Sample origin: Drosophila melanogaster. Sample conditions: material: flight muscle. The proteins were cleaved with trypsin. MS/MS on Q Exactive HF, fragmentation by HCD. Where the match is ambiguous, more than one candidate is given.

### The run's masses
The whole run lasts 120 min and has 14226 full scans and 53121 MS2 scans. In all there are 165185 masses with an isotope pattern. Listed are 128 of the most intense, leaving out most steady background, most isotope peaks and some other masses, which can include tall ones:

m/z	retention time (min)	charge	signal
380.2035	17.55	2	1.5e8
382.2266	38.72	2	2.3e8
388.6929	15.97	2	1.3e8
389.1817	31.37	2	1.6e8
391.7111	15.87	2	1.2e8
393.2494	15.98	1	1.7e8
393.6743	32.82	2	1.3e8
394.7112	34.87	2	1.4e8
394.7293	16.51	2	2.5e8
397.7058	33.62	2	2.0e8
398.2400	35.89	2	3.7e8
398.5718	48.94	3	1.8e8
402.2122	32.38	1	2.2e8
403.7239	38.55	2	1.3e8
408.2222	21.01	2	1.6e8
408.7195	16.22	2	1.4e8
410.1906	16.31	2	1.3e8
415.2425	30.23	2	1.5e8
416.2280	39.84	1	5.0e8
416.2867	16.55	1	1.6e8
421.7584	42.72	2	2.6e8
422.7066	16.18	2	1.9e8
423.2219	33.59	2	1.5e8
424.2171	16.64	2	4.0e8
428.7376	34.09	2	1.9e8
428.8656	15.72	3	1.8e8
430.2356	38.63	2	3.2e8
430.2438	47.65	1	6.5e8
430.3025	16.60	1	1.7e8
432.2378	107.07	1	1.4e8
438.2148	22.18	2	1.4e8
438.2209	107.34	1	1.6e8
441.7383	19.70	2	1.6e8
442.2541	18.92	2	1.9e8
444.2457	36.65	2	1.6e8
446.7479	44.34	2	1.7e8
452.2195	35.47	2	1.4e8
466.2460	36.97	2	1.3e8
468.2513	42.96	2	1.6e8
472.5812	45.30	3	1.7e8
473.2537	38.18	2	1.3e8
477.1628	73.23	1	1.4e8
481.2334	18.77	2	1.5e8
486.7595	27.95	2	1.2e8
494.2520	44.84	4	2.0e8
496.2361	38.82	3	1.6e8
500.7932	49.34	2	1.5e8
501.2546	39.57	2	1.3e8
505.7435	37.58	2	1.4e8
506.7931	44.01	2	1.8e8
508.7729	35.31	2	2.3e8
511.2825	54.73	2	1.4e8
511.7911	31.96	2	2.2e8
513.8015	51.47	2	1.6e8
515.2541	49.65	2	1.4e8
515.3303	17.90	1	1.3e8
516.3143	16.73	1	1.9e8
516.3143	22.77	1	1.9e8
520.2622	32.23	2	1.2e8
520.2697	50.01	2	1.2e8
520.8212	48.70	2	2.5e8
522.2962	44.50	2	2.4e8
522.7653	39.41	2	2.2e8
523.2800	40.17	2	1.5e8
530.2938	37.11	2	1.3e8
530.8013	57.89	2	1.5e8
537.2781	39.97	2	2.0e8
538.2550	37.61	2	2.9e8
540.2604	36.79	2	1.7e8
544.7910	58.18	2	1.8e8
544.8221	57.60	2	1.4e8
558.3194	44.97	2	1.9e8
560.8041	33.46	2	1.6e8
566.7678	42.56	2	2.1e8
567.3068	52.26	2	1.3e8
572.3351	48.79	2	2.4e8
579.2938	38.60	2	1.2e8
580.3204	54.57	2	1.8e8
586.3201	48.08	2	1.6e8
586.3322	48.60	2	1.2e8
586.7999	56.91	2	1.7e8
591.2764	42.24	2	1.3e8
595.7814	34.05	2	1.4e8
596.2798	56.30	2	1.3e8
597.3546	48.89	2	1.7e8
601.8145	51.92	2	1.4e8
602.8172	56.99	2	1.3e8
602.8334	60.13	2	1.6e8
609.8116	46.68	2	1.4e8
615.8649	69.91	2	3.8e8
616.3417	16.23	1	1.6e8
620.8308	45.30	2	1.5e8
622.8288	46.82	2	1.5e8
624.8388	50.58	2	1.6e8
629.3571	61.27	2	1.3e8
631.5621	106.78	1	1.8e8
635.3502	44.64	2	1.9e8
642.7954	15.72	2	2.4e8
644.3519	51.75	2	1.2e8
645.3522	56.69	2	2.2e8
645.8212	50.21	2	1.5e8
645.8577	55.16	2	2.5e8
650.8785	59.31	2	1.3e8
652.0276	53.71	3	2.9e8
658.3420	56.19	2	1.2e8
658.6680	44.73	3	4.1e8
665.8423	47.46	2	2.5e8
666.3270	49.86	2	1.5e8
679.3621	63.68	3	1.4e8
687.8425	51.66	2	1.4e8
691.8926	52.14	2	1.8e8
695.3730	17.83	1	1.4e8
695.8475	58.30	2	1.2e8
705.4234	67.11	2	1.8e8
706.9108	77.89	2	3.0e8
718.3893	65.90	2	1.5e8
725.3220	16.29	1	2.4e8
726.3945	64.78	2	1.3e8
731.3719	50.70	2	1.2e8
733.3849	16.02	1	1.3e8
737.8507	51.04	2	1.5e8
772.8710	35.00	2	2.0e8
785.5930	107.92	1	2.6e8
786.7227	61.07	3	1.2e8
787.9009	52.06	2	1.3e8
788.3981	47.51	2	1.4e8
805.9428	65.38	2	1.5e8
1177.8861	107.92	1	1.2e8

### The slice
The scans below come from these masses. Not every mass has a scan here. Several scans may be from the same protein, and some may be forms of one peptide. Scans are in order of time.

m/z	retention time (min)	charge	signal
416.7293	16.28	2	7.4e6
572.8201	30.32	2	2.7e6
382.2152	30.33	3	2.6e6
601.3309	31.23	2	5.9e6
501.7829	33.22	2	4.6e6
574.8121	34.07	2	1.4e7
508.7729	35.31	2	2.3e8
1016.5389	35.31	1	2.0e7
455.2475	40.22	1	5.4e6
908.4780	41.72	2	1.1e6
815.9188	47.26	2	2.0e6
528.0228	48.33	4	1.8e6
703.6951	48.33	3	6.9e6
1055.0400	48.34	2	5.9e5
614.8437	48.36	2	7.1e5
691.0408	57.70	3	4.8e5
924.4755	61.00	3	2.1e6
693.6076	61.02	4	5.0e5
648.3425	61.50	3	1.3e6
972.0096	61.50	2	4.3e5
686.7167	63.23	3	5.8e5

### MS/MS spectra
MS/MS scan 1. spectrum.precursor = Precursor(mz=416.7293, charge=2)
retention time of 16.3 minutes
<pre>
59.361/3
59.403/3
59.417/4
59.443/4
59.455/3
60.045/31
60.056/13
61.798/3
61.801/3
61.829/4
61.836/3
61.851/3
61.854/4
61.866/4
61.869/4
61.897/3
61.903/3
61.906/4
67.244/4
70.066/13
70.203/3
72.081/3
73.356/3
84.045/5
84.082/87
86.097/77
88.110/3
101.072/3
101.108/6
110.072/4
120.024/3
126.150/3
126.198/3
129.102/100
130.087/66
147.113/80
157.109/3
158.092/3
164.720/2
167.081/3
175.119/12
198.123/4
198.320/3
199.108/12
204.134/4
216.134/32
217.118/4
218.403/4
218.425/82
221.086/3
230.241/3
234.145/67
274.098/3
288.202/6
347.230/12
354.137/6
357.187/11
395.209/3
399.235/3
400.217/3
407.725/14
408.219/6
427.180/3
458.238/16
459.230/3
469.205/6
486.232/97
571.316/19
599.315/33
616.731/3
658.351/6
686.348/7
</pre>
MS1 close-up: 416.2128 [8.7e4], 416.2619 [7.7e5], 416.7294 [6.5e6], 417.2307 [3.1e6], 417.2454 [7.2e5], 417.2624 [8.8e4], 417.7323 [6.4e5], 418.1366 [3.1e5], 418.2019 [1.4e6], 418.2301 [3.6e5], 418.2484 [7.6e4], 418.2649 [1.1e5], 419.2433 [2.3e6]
Fragment ions:
m/z 147.113: y_1 +K
m/z 234.145: y_2 +S
m/z 347.230: y_3 +L
m/z 357.187: b_3 +REA
m/z 486.232: b_4 +E
m/z 599.315: b_5 +L
m/z 686.348: b_6 +S
m/z 129.102: y_1-H2O
m/z 130.087: y_1-NH3
m/z 216.134: y_2-H2O
m/z 217.118: y_2-NH3
m/z 469.205: b_4-NH3
m/z 458.238: a_4
m/z 571.316: a_5
m/z 658.351: a_6
m/z 407.725: precursor-H2O++
m/z 408.219: precursor-NH3++
m/z 60.045: immonium S
m/z 84.045: immonium E-H2O
m/z 84.082: immonium K-NH3
m/z 86.097: immonium L/I
m/z 101.108: immonium K
Possible sequences:
1) REAELSK - 95%

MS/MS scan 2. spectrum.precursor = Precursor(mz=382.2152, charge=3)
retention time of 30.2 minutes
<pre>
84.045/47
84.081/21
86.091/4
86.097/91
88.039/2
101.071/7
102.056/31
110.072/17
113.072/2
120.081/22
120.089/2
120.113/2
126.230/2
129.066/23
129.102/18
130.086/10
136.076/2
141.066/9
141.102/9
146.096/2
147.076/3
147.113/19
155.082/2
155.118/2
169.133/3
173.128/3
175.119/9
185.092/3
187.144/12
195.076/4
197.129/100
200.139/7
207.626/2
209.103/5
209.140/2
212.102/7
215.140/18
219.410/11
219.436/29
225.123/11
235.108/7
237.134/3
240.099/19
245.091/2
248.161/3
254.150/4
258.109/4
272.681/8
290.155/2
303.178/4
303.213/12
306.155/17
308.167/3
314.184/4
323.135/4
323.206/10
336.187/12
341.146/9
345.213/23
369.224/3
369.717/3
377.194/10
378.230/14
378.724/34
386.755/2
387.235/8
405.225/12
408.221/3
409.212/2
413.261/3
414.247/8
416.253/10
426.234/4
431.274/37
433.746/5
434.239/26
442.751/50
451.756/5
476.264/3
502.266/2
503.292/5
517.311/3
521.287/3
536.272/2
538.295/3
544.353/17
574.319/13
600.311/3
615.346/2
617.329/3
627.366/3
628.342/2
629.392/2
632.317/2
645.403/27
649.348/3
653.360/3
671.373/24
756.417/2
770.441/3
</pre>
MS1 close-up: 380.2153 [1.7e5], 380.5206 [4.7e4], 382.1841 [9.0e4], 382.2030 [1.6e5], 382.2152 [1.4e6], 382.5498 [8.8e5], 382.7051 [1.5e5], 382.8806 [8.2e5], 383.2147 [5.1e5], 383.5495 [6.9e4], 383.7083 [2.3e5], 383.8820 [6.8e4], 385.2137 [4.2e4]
Fragment ions:
m/z 147.113: y_1 +K
m/z 303.213: y_2 +R
m/z 431.274: y_3 +Q
m/z 544.353: y_4 +I
m/z 272.681: y_4++
m/z 645.403: y_5 +T
m/z 323.206: y_5++
m/z 387.235: y_6++ +Q
m/z 451.756: y_7++ +E
m/z 129.102: y_1-H2O
m/z 130.086: y_1-NH3
m/z 413.261: y_3-H2O
m/z 414.247: y_3-NH3
m/z 207.626: y_3-NH3++
m/z 378.230: y_6-H2O++
m/z 378.724: y_6-NH3++
m/z 442.751: y_7-H2O++
m/z 225.123: b_2-H2O
m/z 102.056: a_1
m/z 215.140: a_2
m/z 84.045: immonium E-H2O
m/z 84.081: immonium K-NH3
m/z 86.097: immonium L/I
m/z 101.071: immonium Q
Possible sequences:
1) ELEQTIQRK - 99%

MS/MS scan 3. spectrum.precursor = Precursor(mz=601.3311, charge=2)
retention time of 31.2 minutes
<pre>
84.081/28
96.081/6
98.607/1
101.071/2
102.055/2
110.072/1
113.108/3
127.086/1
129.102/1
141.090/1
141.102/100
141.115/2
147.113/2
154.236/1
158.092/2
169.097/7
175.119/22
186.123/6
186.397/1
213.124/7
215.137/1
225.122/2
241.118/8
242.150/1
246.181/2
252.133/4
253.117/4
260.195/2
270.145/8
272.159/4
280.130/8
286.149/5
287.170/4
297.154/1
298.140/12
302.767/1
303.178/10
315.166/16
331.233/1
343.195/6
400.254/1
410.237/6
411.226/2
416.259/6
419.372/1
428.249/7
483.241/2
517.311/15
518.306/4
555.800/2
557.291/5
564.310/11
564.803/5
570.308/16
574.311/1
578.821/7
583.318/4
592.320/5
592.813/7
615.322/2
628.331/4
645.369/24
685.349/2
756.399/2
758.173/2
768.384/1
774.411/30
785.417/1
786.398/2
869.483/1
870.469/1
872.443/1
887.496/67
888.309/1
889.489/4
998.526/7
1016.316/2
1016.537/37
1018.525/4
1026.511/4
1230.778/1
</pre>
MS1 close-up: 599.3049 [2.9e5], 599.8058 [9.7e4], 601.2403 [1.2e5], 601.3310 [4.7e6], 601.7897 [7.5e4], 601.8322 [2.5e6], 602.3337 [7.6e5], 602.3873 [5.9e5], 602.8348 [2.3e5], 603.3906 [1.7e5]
Fragment ions:
m/z 175.119: y_1 +R
m/z 303.178: y_2 +Q
m/z 416.259: y_3 +I
m/z 517.311: y_4 +T
m/z 645.369: y_5 +Q
m/z 774.411: y_6 +E
m/z 887.496: y_7 +L
m/z 1016.537: y_8 +E
m/z 315.166: b_2 +K(+57.02)E
m/z 428.249: b_3 +L
m/z 557.291: b_4 +E
m/z 685.349: b_5 +Q
m/z 786.398: b_6 +T
m/z 158.092: y_1-NH3
m/z 286.149: y_2-NH3
m/z 756.399: y_6-H2O
m/z 869.483: y_7-H2O
m/z 870.469: y_7-NH3
m/z 998.526: y_8-H2O
m/z 297.154: b_2-H2O
m/z 298.140: b_2-NH3
m/z 410.237: b_3-H2O
m/z 411.226: b_3-NH3
m/z 270.145: b_4-H2O++
m/z 768.384: b_6-H2O
m/z 287.170: a_2
m/z 400.254: a_3
m/z 592.320: precursor-H2O++
m/z 592.813: precursor-NH3++
m/z 215.137: internal-TI
m/z 242.150: internal-IQ
m/z 343.195: internal-QTI
m/z 101.071: immonium Q
m/z 102.055: immonium E
Possible sequences:
1) K(+57.02)ELEQTIQR - 60%
2) (+57.02)-KELEQTIQR - 30%
The site of the modification is ambiguous.

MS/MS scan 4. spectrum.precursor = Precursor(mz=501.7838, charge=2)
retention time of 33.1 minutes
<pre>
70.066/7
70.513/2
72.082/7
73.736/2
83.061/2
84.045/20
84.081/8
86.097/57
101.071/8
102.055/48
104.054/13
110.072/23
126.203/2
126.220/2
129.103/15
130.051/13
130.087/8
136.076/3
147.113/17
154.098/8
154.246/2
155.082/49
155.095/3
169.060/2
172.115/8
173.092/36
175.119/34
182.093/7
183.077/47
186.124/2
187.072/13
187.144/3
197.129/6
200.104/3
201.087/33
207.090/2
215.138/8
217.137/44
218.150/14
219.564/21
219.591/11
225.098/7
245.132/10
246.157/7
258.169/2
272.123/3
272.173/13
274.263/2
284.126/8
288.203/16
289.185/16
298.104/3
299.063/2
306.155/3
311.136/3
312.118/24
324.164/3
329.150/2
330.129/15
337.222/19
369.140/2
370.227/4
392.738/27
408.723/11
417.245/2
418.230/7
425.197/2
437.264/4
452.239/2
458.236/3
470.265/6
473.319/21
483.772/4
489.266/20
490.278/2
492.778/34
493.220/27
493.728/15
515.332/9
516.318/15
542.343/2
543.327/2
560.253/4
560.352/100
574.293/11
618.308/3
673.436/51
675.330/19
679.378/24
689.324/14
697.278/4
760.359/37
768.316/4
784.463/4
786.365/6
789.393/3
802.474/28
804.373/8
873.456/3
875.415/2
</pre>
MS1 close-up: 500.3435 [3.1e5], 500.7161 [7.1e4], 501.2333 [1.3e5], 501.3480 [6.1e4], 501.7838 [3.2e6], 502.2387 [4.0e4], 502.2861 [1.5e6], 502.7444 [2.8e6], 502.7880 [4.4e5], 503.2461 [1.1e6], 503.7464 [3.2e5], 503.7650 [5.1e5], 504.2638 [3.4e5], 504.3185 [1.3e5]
Fragment ions:
m/z 175.119: y_1 +R
m/z 288.203: y_2 +L
m/z 473.319: y_3 +K(+57.02)
m/z 560.352: y_4 +S
m/z 673.436: y_5 +L
m/z 337.222: y_5++
m/z 802.474: y_6 +E
m/z 437.264: y_7++ +A
m/z 201.087: b_2 +EA
m/z 330.129: b_3 +E
m/z 542.343: y_4-H2O
m/z 543.327: y_4-NH3
m/z 784.463: y_6-H2O
m/z 392.738: y_6-H2O++
m/z 183.077: b_2-H2O
m/z 312.118: b_3-H2O
m/z 102.055: a_1
m/z 173.092: a_2
m/z 492.778: precursor-H2O++
m/z 84.045: immonium E-H2O
m/z 86.097: immonium L/I
Possible sequences:
1) EAELSK(+57.02)LR - 90%

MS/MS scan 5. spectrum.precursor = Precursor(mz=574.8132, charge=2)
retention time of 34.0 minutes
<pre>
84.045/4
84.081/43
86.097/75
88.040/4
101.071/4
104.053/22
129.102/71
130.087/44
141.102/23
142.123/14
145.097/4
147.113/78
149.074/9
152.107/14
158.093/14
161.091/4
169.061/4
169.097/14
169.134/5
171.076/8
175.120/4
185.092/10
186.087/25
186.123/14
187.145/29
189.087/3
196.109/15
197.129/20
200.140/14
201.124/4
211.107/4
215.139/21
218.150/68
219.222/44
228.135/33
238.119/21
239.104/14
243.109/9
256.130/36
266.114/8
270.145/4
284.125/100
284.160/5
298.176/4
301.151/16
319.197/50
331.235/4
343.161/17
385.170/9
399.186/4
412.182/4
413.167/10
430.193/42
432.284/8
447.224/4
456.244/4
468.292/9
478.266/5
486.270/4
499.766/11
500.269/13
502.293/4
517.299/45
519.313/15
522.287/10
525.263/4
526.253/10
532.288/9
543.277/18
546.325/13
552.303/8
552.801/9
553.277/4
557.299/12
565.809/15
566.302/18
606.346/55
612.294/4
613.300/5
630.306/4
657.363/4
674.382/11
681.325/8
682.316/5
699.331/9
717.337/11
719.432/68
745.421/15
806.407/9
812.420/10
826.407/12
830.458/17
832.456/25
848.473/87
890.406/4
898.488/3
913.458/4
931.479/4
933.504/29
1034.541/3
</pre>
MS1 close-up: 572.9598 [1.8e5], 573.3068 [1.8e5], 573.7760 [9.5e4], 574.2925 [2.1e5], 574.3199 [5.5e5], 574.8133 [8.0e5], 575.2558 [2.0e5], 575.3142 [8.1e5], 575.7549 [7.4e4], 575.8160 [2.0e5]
Fragment ions:
m/z 147.113: y_1 +K
m/z 218.150: y_2 +A
m/z 319.197: y_3 +T
m/z 432.284: y_4 +I
m/z 519.313: y_5 +S
m/z 606.346: y_6 +S
m/z 719.432: y_7 +L
m/z 848.473: y_8 +E
m/z 517.299: y_9++ +K(+57.02)
m/z 301.151: b_2 +DK(+57.02)
m/z 430.193: b_3 +E
m/z 543.277: b_4 +L
m/z 630.306: b_5 +S
m/z 717.337: b_6 +S
m/z 931.479: b_8 +IT
m/z 129.102: y_1-H2O
m/z 130.087: y_1-NH3
m/z 200.140: y_2-H2O
m/z 201.124: y_2-NH3
m/z 502.293: y_5-NH3
m/z 830.458: y_8-H2O
m/z 284.125: b_2-NH3
m/z 412.182: b_3-H2O
m/z 413.167: b_3-NH3
m/z 525.263: b_4-H2O
m/z 526.253: b_4-NH3
m/z 612.294: b_5-H2O
m/z 699.331: b_6-H2O
m/z 812.420: b_7-H2O
m/z 913.458: b_8-H2O
m/z 88.040: a_1
m/z 565.809: precursor-H2O++
m/z 566.302: precursor-NH3++
m/z 187.145: internal-IT-CO
m/z 197.129: internal-IT-H2O
m/z 215.139: internal-IT
m/z 84.045: immonium E-H2O
m/z 84.081: immonium K-NH3
m/z 86.097: immonium L/I
Possible sequences:
1) DK(+57.02)ELSSITAK - 75%

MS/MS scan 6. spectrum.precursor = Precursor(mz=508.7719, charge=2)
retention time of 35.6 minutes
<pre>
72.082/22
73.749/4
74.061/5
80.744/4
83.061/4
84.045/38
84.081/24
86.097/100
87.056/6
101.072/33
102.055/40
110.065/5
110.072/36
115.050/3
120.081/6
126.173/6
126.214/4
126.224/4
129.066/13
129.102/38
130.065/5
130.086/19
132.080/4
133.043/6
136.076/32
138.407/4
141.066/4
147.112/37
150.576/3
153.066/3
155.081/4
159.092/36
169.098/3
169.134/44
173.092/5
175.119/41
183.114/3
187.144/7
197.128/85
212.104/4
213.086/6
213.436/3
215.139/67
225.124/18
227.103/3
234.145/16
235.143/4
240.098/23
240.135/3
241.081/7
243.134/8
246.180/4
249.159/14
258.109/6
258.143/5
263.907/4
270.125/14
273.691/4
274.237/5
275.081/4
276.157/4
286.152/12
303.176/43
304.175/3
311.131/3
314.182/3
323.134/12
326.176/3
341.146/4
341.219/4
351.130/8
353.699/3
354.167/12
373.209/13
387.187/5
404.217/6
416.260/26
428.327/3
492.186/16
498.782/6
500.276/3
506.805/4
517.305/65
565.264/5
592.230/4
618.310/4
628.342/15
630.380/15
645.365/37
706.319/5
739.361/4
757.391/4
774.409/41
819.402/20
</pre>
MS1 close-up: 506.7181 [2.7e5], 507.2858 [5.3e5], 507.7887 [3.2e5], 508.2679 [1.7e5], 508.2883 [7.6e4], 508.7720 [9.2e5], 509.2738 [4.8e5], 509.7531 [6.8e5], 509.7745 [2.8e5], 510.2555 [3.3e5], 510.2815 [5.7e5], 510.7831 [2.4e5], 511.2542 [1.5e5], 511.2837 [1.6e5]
Against scan 2, this peptide measures about 128.09 Da lighter. Moved by the same mass: that scan's y_2 to 175.119 (y_1 here), y_3 to 303.176 (y_2 here), y_4 to 416.260 (y_3 here), y_5 to 517.305 (y_4 here).
Fragment ions:
m/z 175.119: y_1 +R
m/z 303.176: y_2 +Q
m/z 416.260: y_3 +I
m/z 517.305: y_4 +T
m/z 645.365: y_5 +Q
m/z 774.409: y_6 +E
m/z 243.134: b_2 +EL
m/z 286.152: y_2-NH3
m/z 500.276: y_4-NH3
m/z 628.342: y_5-NH3
m/z 314.182: y_5-H2O++
m/z 757.391: y_6-NH3
m/z 225.124: b_2-H2O
m/z 354.167: b_3-H2O
m/z 102.055: a_1
m/z 215.139: a_2
m/z 74.061: immonium T
m/z 84.045: immonium E-H2O
m/z 86.097: immonium L/I
m/z 101.072: immonium Q
Possible sequences:
1) ELEQTIQR - 99%

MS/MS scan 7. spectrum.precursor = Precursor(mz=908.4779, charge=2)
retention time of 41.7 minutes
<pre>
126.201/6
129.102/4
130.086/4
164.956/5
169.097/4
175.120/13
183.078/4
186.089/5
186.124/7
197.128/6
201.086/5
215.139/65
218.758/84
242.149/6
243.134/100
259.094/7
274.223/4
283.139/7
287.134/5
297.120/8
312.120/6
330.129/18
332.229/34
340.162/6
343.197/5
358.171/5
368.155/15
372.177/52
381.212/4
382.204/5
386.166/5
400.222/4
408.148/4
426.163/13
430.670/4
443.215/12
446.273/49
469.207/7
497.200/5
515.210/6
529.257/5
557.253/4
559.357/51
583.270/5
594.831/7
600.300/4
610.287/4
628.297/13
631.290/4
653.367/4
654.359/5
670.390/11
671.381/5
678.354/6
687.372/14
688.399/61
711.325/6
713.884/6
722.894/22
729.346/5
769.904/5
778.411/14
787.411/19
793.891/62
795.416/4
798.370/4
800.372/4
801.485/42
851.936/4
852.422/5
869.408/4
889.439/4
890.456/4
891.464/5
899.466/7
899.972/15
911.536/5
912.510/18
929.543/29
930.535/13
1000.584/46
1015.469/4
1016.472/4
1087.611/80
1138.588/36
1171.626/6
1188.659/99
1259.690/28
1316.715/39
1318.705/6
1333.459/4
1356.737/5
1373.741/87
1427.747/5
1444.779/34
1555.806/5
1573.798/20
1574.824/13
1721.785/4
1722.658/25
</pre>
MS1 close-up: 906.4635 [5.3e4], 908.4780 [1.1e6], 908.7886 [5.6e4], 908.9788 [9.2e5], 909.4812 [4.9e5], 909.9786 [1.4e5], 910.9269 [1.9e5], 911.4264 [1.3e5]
Fragment ions:
m/z 332.229: y_2 +K(+57.02)K
m/z 446.273: y_3 +N
m/z 559.357: y_4 +L
m/z 688.399: y_5 +E
m/z 801.485: y_6 +I
m/z 929.543: y_7 +Q
m/z 1000.584: y_8 +A
m/z 1087.611: y_9 +S
m/z 1188.659: y_10 +T
m/z 594.831: y_10++
m/z 1259.690: y_11 +A
m/z 1316.715: y_12 +G
m/z 1373.741: y_13 +G
m/z 687.372: y_13++
m/z 1444.779: y_14 +A
m/z 722.894: y_14++
m/z 787.411: y_15++ +E
m/z 851.936: y_16++ +E
m/z 243.134: b_2 +LE
m/z 372.177: b_3 +E
m/z 443.215: b_4 +A
m/z 557.253: b_6 +GG
m/z 628.297: b_7 +A
m/z 729.346: b_8 +T
m/z 1015.469: b_11 +SAQ
m/z 129.102: y_1-H2O
m/z 130.086: y_1-NH3
m/z 670.390: y_5-H2O
m/z 911.536: y_7-H2O
m/z 912.510: y_7-NH3
m/z 1171.626: y_10-NH3
m/z 1427.747: y_14-NH3
m/z 713.884: y_14-H2O++
m/z 1555.806: y_15-H2O
m/z 778.411: y_15-H2O++
m/z 610.287: b_7-H2O
m/z 711.325: b_8-H2O
m/z 798.370: b_9-H2O
m/z 869.408: b_10-H2O
m/z 215.139: a_2
m/z 600.300: a_7
m/z 899.466: precursor-H2O++
m/z 899.972: precursor-NH3++
m/z 183.078: internal-EA-H2O
m/z 186.089: internal-AGG
m/z 201.086: internal-EA
m/z 242.149: internal-QI
m/z 259.094: internal-EE
m/z 287.134: internal-SAQ
m/z 312.120: internal-EEA-H2O
m/z 330.129: internal-EEA
m/z 400.222: internal-SAQI
m/z 1016.472: b_11 M+1
Possible sequences:
1) LEEAGGATSAQIELNK(+57.02)K - 70%

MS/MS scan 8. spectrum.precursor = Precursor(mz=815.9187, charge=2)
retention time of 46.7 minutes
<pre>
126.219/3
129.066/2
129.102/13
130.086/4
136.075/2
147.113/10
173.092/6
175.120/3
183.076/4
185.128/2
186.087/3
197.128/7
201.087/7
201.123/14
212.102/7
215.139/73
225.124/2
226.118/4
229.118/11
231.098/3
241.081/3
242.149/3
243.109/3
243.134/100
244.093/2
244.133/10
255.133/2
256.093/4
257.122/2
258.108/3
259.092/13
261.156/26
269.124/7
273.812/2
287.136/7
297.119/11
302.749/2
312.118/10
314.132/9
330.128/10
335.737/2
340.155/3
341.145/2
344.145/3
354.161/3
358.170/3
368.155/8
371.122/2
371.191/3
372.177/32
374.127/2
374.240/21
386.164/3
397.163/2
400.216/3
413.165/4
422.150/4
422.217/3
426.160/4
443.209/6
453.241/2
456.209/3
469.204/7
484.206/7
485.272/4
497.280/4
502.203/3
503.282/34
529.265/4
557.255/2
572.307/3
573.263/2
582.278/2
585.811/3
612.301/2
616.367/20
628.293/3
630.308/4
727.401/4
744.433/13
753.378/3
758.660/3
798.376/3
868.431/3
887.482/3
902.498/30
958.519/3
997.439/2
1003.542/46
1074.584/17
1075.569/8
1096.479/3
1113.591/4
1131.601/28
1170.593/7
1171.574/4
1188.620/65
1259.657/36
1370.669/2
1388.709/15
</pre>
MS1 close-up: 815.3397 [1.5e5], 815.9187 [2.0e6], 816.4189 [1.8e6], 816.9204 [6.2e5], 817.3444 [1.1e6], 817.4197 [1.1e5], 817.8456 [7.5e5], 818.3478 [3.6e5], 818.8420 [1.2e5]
Fragment ions:
m/z 147.113: y_1 +K
m/z 261.156: y_2 +N
m/z 374.240: y_3 +L
m/z 503.282: y_4 +E
m/z 616.367: y_5 +I
m/z 902.498: y_8 +SAQ
m/z 1003.542: y_9 +T
m/z 1074.584: y_10 +A
m/z 1131.601: y_11 +G
m/z 1188.620: y_12 +G
m/z 1259.657: y_13 +A
m/z 1388.709: y_14 +E
m/z 243.134: b_2 +LE
m/z 372.177: b_3 +E
m/z 443.209: b_4 +A
m/z 557.255: b_6 +GG
m/z 628.293: b_7 +A
m/z 1370.669: b_14
m/z 129.102: y_1-H2O
m/z 130.086: y_1-NH3
m/z 485.272: y_4-H2O
m/z 727.401: y_6-NH3
m/z 1113.591: y_11-H2O
m/z 585.811: y_12-H2O++
m/z 225.124: b_2-H2O
m/z 215.139: a_2
m/z 529.265: a_6
m/z 129.066: internal-AG
m/z 173.092: internal-AT
m/z 183.076: internal-EA-H2O
m/z 186.087: internal-AGG
m/z 201.087: internal-EA
m/z 231.098: internal-EE-CO
m/z 241.081: internal-EE-H2O
m/z 242.149: internal-QI
m/z 257.122: internal-AGGA
m/z 258.108: internal-EAG
m/z 259.092: internal-EE
m/z 269.124: internal-SAQ-H2O
m/z 287.136: internal-SAQ
m/z 312.118: internal-EEA-H2O
m/z 330.128: internal-EEA
m/z 371.191: internal-QIE
m/z 400.216: internal-SAQI
Possible sequences:
1) LEEAGGATSAQIELNK - 99%

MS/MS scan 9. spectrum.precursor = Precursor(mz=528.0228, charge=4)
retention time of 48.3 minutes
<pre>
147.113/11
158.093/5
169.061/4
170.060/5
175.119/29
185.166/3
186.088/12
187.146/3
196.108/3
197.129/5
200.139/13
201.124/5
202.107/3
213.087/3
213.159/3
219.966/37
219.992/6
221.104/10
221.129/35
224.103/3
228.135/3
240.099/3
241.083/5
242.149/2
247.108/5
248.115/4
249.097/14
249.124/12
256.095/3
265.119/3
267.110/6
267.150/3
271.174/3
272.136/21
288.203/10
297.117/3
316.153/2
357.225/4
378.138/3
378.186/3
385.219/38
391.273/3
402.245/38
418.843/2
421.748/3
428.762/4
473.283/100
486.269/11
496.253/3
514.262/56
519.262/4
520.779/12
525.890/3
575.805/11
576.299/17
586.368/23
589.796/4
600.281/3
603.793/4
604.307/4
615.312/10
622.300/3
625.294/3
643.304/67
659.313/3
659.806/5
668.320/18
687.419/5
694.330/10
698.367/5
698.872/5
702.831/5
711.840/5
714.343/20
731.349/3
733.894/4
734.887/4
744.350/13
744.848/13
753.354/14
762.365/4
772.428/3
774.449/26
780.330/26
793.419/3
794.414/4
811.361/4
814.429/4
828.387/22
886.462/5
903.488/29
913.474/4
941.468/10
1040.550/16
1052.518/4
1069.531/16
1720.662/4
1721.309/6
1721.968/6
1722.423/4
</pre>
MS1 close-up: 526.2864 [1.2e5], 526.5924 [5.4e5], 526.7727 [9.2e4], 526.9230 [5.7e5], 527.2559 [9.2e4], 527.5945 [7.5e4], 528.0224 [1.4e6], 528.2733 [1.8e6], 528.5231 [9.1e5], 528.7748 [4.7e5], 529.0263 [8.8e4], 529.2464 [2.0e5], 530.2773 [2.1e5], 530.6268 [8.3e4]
Fragment ions:
m/z 175.119: y_1 +R
m/z 288.203: y_2 +L
m/z 402.245: y_3 +N
m/z 473.283: y_4 +A
m/z 586.368: y_5 +L
m/z 687.419: y_6 +T
m/z 774.449: y_7 +S
m/z 903.488: y_8 +E
m/z 1040.550: y_9 +H
m/z 520.779: y_9++
m/z 698.367: y_12++ +NIQ
m/z 733.894: y_13++ +A
m/z 272.136: b_2 +RD
m/z 385.219: b_3 +L
m/z 514.262: b_4 +E
m/z 643.304: b_5 +E
m/z 714.343: b_6 +A
m/z 828.387: b_7 +N
m/z 941.468: b_8 +I
m/z 1069.531: b_9 +Q
m/z 603.793: b_10++ +H
m/z 668.320: b_11++ +E
m/z 711.840: b_12++ +S
m/z 762.365: b_13++ +T
m/z 158.093: y_1-NH3
m/z 271.174: y_2-NH3
m/z 886.462: y_8-NH3
m/z 575.805: y_10-H2O++
m/z 576.299: y_10-NH3++
m/z 496.253: b_4-H2O
m/z 249.124: b_4-NH3++
m/z 625.294: b_5-H2O
m/z 811.361: b_7-NH3
m/z 659.313: b_11-H2O++
m/z 659.806: b_11-NH3++
m/z 702.831: b_12-H2O++
m/z 753.354: b_13-H2O++
m/z 357.225: a_3
m/z 486.269: a_4
m/z 615.312: a_5
m/z 913.474: a_8
m/z 186.088: internal-AN
m/z 200.139: internal-NI-CO
m/z 228.135: internal-NI
m/z 242.149: internal-IQ
m/z 249.097: internal-HE-H2O
m/z 267.110: internal-HE
m/z 698.872: y_12++ M+1
Possible sequences:
1) RDLEEANIQHESTLANLR - 99%

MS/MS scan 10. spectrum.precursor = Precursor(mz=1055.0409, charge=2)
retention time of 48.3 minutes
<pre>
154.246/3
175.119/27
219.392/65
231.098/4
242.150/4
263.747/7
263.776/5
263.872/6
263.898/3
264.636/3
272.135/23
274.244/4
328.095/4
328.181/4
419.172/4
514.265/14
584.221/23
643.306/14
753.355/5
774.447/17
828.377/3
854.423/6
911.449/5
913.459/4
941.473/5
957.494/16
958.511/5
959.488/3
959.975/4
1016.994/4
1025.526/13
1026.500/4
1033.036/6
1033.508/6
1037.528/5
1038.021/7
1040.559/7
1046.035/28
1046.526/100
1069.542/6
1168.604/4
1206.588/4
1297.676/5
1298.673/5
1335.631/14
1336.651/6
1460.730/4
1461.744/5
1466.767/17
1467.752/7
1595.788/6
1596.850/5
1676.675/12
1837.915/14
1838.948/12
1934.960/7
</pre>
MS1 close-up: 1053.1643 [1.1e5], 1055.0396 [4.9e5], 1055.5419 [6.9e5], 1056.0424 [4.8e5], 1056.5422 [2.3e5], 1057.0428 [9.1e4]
Same neutral mass as scan 9, at another charge and at about the same time. The peaks in common include that scan's b_4, b_5, b_7, b_8, b_9, y_1, y_7 and y_9.
Fragment ions:
m/z 175.119: y_1 +R
m/z 774.447: y_7
m/z 1040.559: y_9 +HE
m/z 1168.604: y_10 +Q
m/z 1466.767: y_13 +ANI
m/z 1595.788: y_14 +E
m/z 1837.915: y_16 +LE
m/z 272.135: b_2 +RD
m/z 514.265: b_4 +LE
m/z 643.306: b_5 +E
m/z 828.377: b_7 +AN
m/z 941.473: b_8 +I
m/z 1069.542: b_9 +Q
m/z 1206.588: b_10 +H
m/z 1335.631: b_11 +E
m/z 854.423: b_15++
m/z 911.449: b_16++ +N
m/z 1934.960: b_17 +L
m/z 753.355: b_13-H2O++
m/z 959.488: b_17-NH3++
m/z 1046.035: precursor-H2O++
m/z 1046.526: precursor-NH3++
m/z 242.150: internal-IQ
Possible sequences:
1) RDLEEANIQHESTLANLR - 99%

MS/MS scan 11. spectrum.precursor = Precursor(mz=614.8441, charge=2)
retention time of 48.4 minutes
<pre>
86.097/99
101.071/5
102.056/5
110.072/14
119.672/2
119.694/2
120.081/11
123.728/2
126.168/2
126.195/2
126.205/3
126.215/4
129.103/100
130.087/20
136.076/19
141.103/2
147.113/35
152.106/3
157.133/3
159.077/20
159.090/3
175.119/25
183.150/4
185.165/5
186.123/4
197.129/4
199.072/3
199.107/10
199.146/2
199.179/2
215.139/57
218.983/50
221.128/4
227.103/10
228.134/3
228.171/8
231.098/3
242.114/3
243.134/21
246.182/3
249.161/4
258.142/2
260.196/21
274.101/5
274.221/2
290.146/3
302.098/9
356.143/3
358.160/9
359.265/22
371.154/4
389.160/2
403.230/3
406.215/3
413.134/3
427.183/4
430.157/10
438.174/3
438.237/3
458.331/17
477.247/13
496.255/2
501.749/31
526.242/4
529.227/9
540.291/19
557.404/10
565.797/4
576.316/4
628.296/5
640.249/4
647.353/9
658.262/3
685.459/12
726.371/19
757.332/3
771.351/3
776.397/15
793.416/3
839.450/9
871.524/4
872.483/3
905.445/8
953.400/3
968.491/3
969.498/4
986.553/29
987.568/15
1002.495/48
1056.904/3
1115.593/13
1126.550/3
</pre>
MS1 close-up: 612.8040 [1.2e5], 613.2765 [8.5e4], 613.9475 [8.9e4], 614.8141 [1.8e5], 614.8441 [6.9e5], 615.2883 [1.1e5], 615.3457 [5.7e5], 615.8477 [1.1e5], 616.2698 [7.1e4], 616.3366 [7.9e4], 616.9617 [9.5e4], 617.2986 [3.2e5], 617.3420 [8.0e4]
Fragment ions:
m/z 147.113: y_1 +K
m/z 260.196: y_2 +L
m/z 359.265: y_3 +V
m/z 458.331: y_4 +V
m/z 557.404: y_5 +V
m/z 685.459: y_6 +Q
m/z 871.524: y_7 +E(+57.02)
m/z 986.553: y_8 +D
m/z 1115.593: y_9 +E
m/z 243.134: b_2 +LE
m/z 358.160: b_3 +D
m/z 771.351: b_6 +E(+57.02)QV
m/z 969.498: b_8 +VV
m/z 129.103: y_1-H2O
m/z 130.087: y_1-NH3
m/z 215.139: a_2
m/z 430.157: internal-DE(+57.02)Q
m/z 529.227: internal-DE(+57.02)QV
m/z 86.097: immonium L/I
m/z 101.071: immonium Q
m/z 102.056: immonium E
Possible sequences:
1) LEDE(+57.02)QVVVLK - 90%

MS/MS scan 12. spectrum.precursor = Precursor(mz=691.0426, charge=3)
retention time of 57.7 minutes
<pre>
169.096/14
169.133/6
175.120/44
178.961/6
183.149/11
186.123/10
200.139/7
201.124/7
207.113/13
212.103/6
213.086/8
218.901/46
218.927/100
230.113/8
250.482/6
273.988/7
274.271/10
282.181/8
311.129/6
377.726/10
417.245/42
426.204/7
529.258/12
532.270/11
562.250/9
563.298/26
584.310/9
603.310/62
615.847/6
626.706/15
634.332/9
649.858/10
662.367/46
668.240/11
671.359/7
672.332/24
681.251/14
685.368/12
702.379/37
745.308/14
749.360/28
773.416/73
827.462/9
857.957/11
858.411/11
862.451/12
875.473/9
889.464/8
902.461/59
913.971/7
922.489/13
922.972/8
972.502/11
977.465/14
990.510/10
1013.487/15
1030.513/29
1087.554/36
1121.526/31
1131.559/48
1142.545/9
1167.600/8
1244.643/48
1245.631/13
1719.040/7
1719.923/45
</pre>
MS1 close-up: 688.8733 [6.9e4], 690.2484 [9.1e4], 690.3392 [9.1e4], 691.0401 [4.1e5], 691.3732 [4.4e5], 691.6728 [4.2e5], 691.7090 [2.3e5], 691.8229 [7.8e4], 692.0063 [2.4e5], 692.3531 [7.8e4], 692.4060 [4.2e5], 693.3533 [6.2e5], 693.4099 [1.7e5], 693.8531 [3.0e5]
Fragment ions:
m/z 175.120: y_1 +R
m/z 417.245: y_3 +LE
m/z 532.270: y_4 +D
m/z 603.310: y_5 +A
m/z 702.379: y_6 +V
m/z 773.416: y_7 +A
m/z 902.461: y_8 +E
m/z 1030.513: y_9 +Q
m/z 1131.559: y_10 +T
m/z 1244.643: y_11 +L
m/z 857.957: y_15++
m/z 922.489: y_16++ +E
m/z 529.258: b_5
m/z 827.462: b_7 +LK(+57.02)
m/z 649.858: b_11++
m/z 685.368: b_12++ +A
m/z 1013.487: y_9-NH3
m/z 913.971: y_16-NH3++
m/z 875.473: b_16-H2O++
m/z 212.103: internal-TQ-H2O
m/z 230.113: internal-TQ
Possible sequences:
1) KVEGDLK(+57.02)LTQEAVADLER - 65%
2) K(+57.02)VEGDLKLTQEAVADLER - 5%
The site of the modification is ambiguous.

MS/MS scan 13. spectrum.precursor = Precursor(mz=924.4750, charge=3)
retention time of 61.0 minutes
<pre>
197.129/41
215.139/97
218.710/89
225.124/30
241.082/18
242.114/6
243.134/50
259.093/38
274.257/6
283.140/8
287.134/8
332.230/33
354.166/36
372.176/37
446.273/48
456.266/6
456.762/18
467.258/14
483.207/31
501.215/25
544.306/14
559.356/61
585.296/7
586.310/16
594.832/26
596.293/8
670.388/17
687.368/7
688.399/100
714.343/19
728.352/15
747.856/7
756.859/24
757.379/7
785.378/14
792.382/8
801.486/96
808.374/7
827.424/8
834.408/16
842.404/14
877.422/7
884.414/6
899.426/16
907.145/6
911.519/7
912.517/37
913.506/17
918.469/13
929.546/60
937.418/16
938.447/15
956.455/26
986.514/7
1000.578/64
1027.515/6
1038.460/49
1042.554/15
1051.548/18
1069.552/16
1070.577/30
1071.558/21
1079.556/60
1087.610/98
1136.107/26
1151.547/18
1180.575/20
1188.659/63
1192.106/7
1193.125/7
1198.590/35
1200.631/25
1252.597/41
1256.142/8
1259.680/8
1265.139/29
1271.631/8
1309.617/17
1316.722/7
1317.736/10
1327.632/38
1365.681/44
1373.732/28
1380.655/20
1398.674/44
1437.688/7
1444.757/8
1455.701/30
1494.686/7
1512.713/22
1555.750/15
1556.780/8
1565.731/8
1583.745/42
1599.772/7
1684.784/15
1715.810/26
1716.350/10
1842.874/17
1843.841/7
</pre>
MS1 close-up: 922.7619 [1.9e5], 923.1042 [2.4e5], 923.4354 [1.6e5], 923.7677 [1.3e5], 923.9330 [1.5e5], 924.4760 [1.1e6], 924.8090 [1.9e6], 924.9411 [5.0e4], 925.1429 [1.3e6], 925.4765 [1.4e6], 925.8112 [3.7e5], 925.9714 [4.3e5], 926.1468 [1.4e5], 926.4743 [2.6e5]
Fragment ions:
m/z 332.230: y_2 +K(+57.02)K
m/z 446.273: y_3 +N
m/z 559.356: y_4 +L
m/z 688.399: y_5 +E
m/z 801.486: y_6 +I
m/z 929.546: y_7 +Q
m/z 1000.578: y_8 +A
m/z 1087.610: y_9 +S
m/z 544.306: y_9++
m/z 1188.659: y_10 +T
m/z 594.832: y_10++
m/z 1259.680: y_11 +A
m/z 1316.722: y_12 +G
m/z 1373.732: y_13 +G
m/z 687.368: y_13++
m/z 1444.757: y_14 +A
m/z 986.514: y_18++
m/z 1079.556: y_20++ +GE
m/z 1136.107: y_21++ +L
m/z 1200.631: y_22++ +E
m/z 1265.139: y_23++ +E
m/z 243.134: b_2 +EL
m/z 372.176: b_3 +E
m/z 501.215: b_4 +E
m/z 956.455: b_8
m/z 1069.552: b_9 +L
m/z 1198.590: b_10 +E
m/z 1327.632: b_11 +E
m/z 1398.674: b_12 +A
m/z 1455.701: b_13 +G
m/z 728.352: b_13++
m/z 1512.713: b_14 +G
m/z 756.859: b_14++
m/z 1583.745: b_15 +A
m/z 792.382: b_15++
m/z 1684.784: b_16 +T
m/z 1842.874: b_18 +SA
m/z 670.388: y_5-H2O
m/z 911.519: y_7-H2O
m/z 912.517: y_7-NH3
m/z 456.266: y_7-H2O++
m/z 456.762: y_7-NH3++
m/z 1070.577: y_9-NH3
m/z 586.310: y_10-NH3++
m/z 1556.780: y_15-NH3
m/z 1042.554: y_19-NH3++
m/z 1192.106: y_22-NH3++
m/z 1256.142: y_23-H2O++
m/z 225.124: b_2-H2O
m/z 354.166: b_3-H2O
m/z 483.207: b_4-H2O
m/z 596.293: b_5-H2O
m/z 938.447: b_8-H2O
m/z 1051.548: b_9-H2O
m/z 1180.575: b_10-H2O
m/z 1309.617: b_11-H2O
m/z 1380.655: b_12-H2O
m/z 1437.688: b_13-H2O
m/z 1494.686: b_14-H2O
m/z 747.856: b_14-H2O++
m/z 1565.731: b_15-H2O
m/z 877.422: b_17-H2O++
m/z 215.139: a_2
m/z 1555.750: a_15
m/z 918.469: precursor-H2O+++
m/z 241.082: internal-EE-H2O
m/z 259.093: internal-EE
m/z 287.134: internal-SAQ
m/z 1317.736: y_12 M+1
Possible sequences:
1) ELEELGERLEEAGGATSAQIELNK(+57.02)K - 65%
2) ELEELGERLEEAGGATSAQIELNKK(+57.02) - 5%
The site of the modification is ambiguous.

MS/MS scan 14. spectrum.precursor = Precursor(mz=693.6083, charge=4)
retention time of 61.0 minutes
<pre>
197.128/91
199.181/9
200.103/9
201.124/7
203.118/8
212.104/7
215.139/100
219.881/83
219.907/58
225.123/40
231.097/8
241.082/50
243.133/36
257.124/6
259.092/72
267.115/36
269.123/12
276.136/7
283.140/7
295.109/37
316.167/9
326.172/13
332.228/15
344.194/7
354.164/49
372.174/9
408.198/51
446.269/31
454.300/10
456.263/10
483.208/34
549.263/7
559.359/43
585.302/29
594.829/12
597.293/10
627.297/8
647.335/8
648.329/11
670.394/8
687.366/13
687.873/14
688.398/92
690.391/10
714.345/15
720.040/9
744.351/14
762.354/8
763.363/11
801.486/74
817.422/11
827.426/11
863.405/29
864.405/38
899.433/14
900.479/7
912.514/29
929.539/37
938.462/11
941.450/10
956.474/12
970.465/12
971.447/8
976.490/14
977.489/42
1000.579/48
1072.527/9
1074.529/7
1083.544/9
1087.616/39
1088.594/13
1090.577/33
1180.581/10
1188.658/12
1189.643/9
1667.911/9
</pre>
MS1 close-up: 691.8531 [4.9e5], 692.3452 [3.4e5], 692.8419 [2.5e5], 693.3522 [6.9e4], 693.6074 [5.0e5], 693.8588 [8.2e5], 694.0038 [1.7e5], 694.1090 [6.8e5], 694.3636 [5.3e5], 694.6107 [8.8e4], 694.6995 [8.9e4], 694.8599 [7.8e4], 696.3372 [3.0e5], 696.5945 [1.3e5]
Fragment ions:
m/z 332.228: y_2 +K(+57.02)K
m/z 446.269: y_3 +N
m/z 559.359: y_4 +L
m/z 688.398: y_5 +E
m/z 801.486: y_6 +I
m/z 929.539: y_7 +Q
m/z 1000.579: y_8 +A
m/z 1087.616: y_9 +S
m/z 1188.658: y_10 +T
m/z 594.829: y_10++
m/z 687.366: y_13++ +GGA
m/z 720.040: y_20+++
m/z 243.133: b_2 +EL
m/z 372.174: b_3 +E
m/z 956.474: b_8
m/z 670.394: y_5-H2O
m/z 912.514: y_7-NH3
m/z 456.263: y_7-H2O++
m/z 225.123: b_2-H2O
m/z 354.164: b_3-H2O
m/z 483.208: b_4-H2O
m/z 938.462: b_8-H2O
m/z 1180.581: b_10-H2O
m/z 215.139: a_2
m/z 200.103: internal-AQ
m/z 231.097: internal-EE-CO
m/z 241.082: internal-EE-H2O
m/z 257.124: internal-AGGA
m/z 259.092: internal-EE
m/z 687.873: y_13++ M+1
Possible sequences:
1) ELEELGERLEEAGGATSAQIELNK(+57.02)K - 70%
2) ELEELGERLEEAGGATSAQIELNKK(+57.02) - 5%
The site of the modification is ambiguous.

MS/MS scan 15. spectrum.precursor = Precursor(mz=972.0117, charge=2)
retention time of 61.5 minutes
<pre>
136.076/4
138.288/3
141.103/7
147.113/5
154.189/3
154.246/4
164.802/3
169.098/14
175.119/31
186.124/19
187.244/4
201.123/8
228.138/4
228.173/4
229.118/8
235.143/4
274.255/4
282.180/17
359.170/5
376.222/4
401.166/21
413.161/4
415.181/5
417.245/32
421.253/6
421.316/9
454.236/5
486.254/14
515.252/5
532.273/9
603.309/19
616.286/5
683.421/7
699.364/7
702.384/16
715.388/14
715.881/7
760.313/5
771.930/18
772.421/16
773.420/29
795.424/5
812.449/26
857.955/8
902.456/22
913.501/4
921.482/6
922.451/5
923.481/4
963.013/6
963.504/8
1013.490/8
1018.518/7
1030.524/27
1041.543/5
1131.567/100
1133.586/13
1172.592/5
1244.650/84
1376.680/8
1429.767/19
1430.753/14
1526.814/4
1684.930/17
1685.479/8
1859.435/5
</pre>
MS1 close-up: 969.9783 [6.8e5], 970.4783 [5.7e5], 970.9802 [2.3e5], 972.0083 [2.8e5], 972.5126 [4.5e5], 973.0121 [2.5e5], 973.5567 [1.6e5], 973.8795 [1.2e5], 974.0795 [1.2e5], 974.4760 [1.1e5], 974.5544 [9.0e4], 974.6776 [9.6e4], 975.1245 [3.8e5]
Fragment ions:
m/z 175.119: y_1 +R
m/z 417.245: y_3 +LE
m/z 532.273: y_4 +D
m/z 603.309: y_5 +A
m/z 702.384: y_6 +V
m/z 773.420: y_7 +A
m/z 902.456: y_8 +E
m/z 1030.524: y_9 +Q
m/z 1131.567: y_10 +T
m/z 1244.650: y_11 +L
m/z 1429.767: y_12 +K(+57.02)
m/z 715.388: y_12++
m/z 771.930: y_13++ +L
m/z 857.955: y_15++ +GD
m/z 229.118: b_2 +VE
m/z 401.166: b_4 +GD
m/z 699.364: b_6 +LK(+57.02)
m/z 812.449: b_7 +L
m/z 913.501: b_8 +T
m/z 1041.543: b_9 +Q
m/z 515.252: y_4-NH3
m/z 1013.490: y_9-NH3
m/z 795.424: b_7-NH3
m/z 201.123: a_2
m/z 963.013: precursor-H2O++
m/z 963.504: precursor-NH3++
m/z 415.181: internal-EGDL
Possible sequences:
1) VEGDLK(+57.02)LTQEAVADLER - 90%

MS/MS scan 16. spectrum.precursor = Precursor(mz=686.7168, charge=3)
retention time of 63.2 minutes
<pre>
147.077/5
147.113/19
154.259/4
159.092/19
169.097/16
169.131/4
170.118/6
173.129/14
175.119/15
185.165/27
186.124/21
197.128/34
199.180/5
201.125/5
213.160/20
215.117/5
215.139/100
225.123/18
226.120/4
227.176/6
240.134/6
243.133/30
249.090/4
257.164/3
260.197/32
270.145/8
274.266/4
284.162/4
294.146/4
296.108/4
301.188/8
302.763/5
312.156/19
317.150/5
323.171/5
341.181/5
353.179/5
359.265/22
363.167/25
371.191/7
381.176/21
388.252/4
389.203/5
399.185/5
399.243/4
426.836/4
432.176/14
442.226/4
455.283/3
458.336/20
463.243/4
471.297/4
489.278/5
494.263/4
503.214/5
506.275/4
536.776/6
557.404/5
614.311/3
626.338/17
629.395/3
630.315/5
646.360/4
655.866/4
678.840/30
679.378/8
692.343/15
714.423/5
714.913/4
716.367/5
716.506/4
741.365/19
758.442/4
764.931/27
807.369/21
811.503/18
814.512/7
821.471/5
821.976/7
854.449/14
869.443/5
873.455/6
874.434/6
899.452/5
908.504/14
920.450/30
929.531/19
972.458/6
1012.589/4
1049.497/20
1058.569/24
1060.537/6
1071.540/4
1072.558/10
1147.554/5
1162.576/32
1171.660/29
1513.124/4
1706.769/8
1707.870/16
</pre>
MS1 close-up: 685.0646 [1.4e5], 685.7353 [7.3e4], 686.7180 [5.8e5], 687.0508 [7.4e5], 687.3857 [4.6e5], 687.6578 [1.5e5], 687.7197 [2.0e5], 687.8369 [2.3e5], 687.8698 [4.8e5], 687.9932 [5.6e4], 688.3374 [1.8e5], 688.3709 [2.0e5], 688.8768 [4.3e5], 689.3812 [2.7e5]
Relative to scan 11, the neutral mass is about 829.45 Da heavier. Shared peaks include that scan's y_1, y_2, y_3, y_4 and y_5.
Fragment ions:
m/z 147.113: y_1 +K
m/z 260.197: y_2 +L
m/z 359.265: y_3 +V
m/z 458.336: y_4 +V
m/z 557.404: y_5 +V
m/z 814.512: y_7 +EQ
m/z 929.531: y_8 +D
m/z 1058.569: y_9 +E
m/z 1171.660: y_10 +L
m/z 764.931: y_13++ +TAK(+57.02)
m/z 821.471: y_14++ +I
m/z 908.504: y_16++ +SS
m/z 243.133: b_2 +EL
m/z 399.243: y_7-NH3++
m/z 225.123: b_2-H2O
m/z 312.156: b_3-H2O
m/z 399.185: b_4-H2O
m/z 614.311: b_11-NH3++
m/z 678.840: b_12-NH3++
m/z 215.139: a_2
m/z 389.203: internal-SSIT
m/z 821.976: y_14++ M+1
Possible sequences:
1) ELSSITAK(+57.02)LEDEQVVVLK - 70%

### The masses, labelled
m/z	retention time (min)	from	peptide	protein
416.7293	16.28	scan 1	REAELSK	Mhc
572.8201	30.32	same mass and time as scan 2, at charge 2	ELEQTIQRK	Mhc
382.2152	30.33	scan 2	ELEQTIQRK	Mhc
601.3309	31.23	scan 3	K(+57.02)ELEQTIQR (site uncertain)	Mhc
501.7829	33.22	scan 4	EAELSK(+57.02)LR	Mhc
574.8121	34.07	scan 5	DK(+57.02)ELSSITAK (uncertain)	Mhc, if the peptide is right
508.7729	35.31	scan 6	ELEQTIQR	Mhc
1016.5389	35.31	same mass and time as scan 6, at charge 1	ELEQTIQR	Mhc
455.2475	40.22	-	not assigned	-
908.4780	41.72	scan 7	LEEAGGATSAQIELNK(+57.02)K (uncertain)	Mhc, if the peptide is right
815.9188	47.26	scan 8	LEEAGGATSAQIELNK	Mhc
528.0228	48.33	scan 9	RDLEEANIQHESTLANLR	Mhc
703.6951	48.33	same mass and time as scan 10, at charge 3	RDLEEANIQHESTLANLR	Mhc
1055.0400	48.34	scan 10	RDLEEANIQHESTLANLR	Mhc
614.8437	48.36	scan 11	LEDE(+57.02)QVVVLK	Mhc
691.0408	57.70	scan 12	KVEGDLK(+57.02)LTQEAVADLER (uncertain)	Mhc, if the peptide is right
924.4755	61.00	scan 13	ELEELGERLEEAGGATSAQIELNK(+57.02)K (uncertain)	Mhc, if the peptide is right
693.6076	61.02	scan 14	ELEELGERLEEAGGATSAQIELNK(+57.02)K (uncertain)	Mhc, if the peptide is right
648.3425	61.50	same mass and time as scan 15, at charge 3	VEGDLK(+57.02)LTQEAVADLER	Mhc
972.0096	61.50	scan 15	VEGDLK(+57.02)LTQEAVADLER	Mhc
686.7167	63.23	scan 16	ELSSITAK(+57.02)LEDEQVVVLK (uncertain)	Mhc, if the peptide is right

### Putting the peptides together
- Scans 1, 2, 3, 4, 6, 8, 9, 10, 11 and 15: 9 peptides of Myosin heavy chain, muscle (Mhc, P05661). These scans cover residues 1054-1070, 1073-1082, 1093-1102, 1149-1164 and 1166-1192 of its 1962 residues. Scans 5, 7, 12, 13, 14 and 16 may belong here too.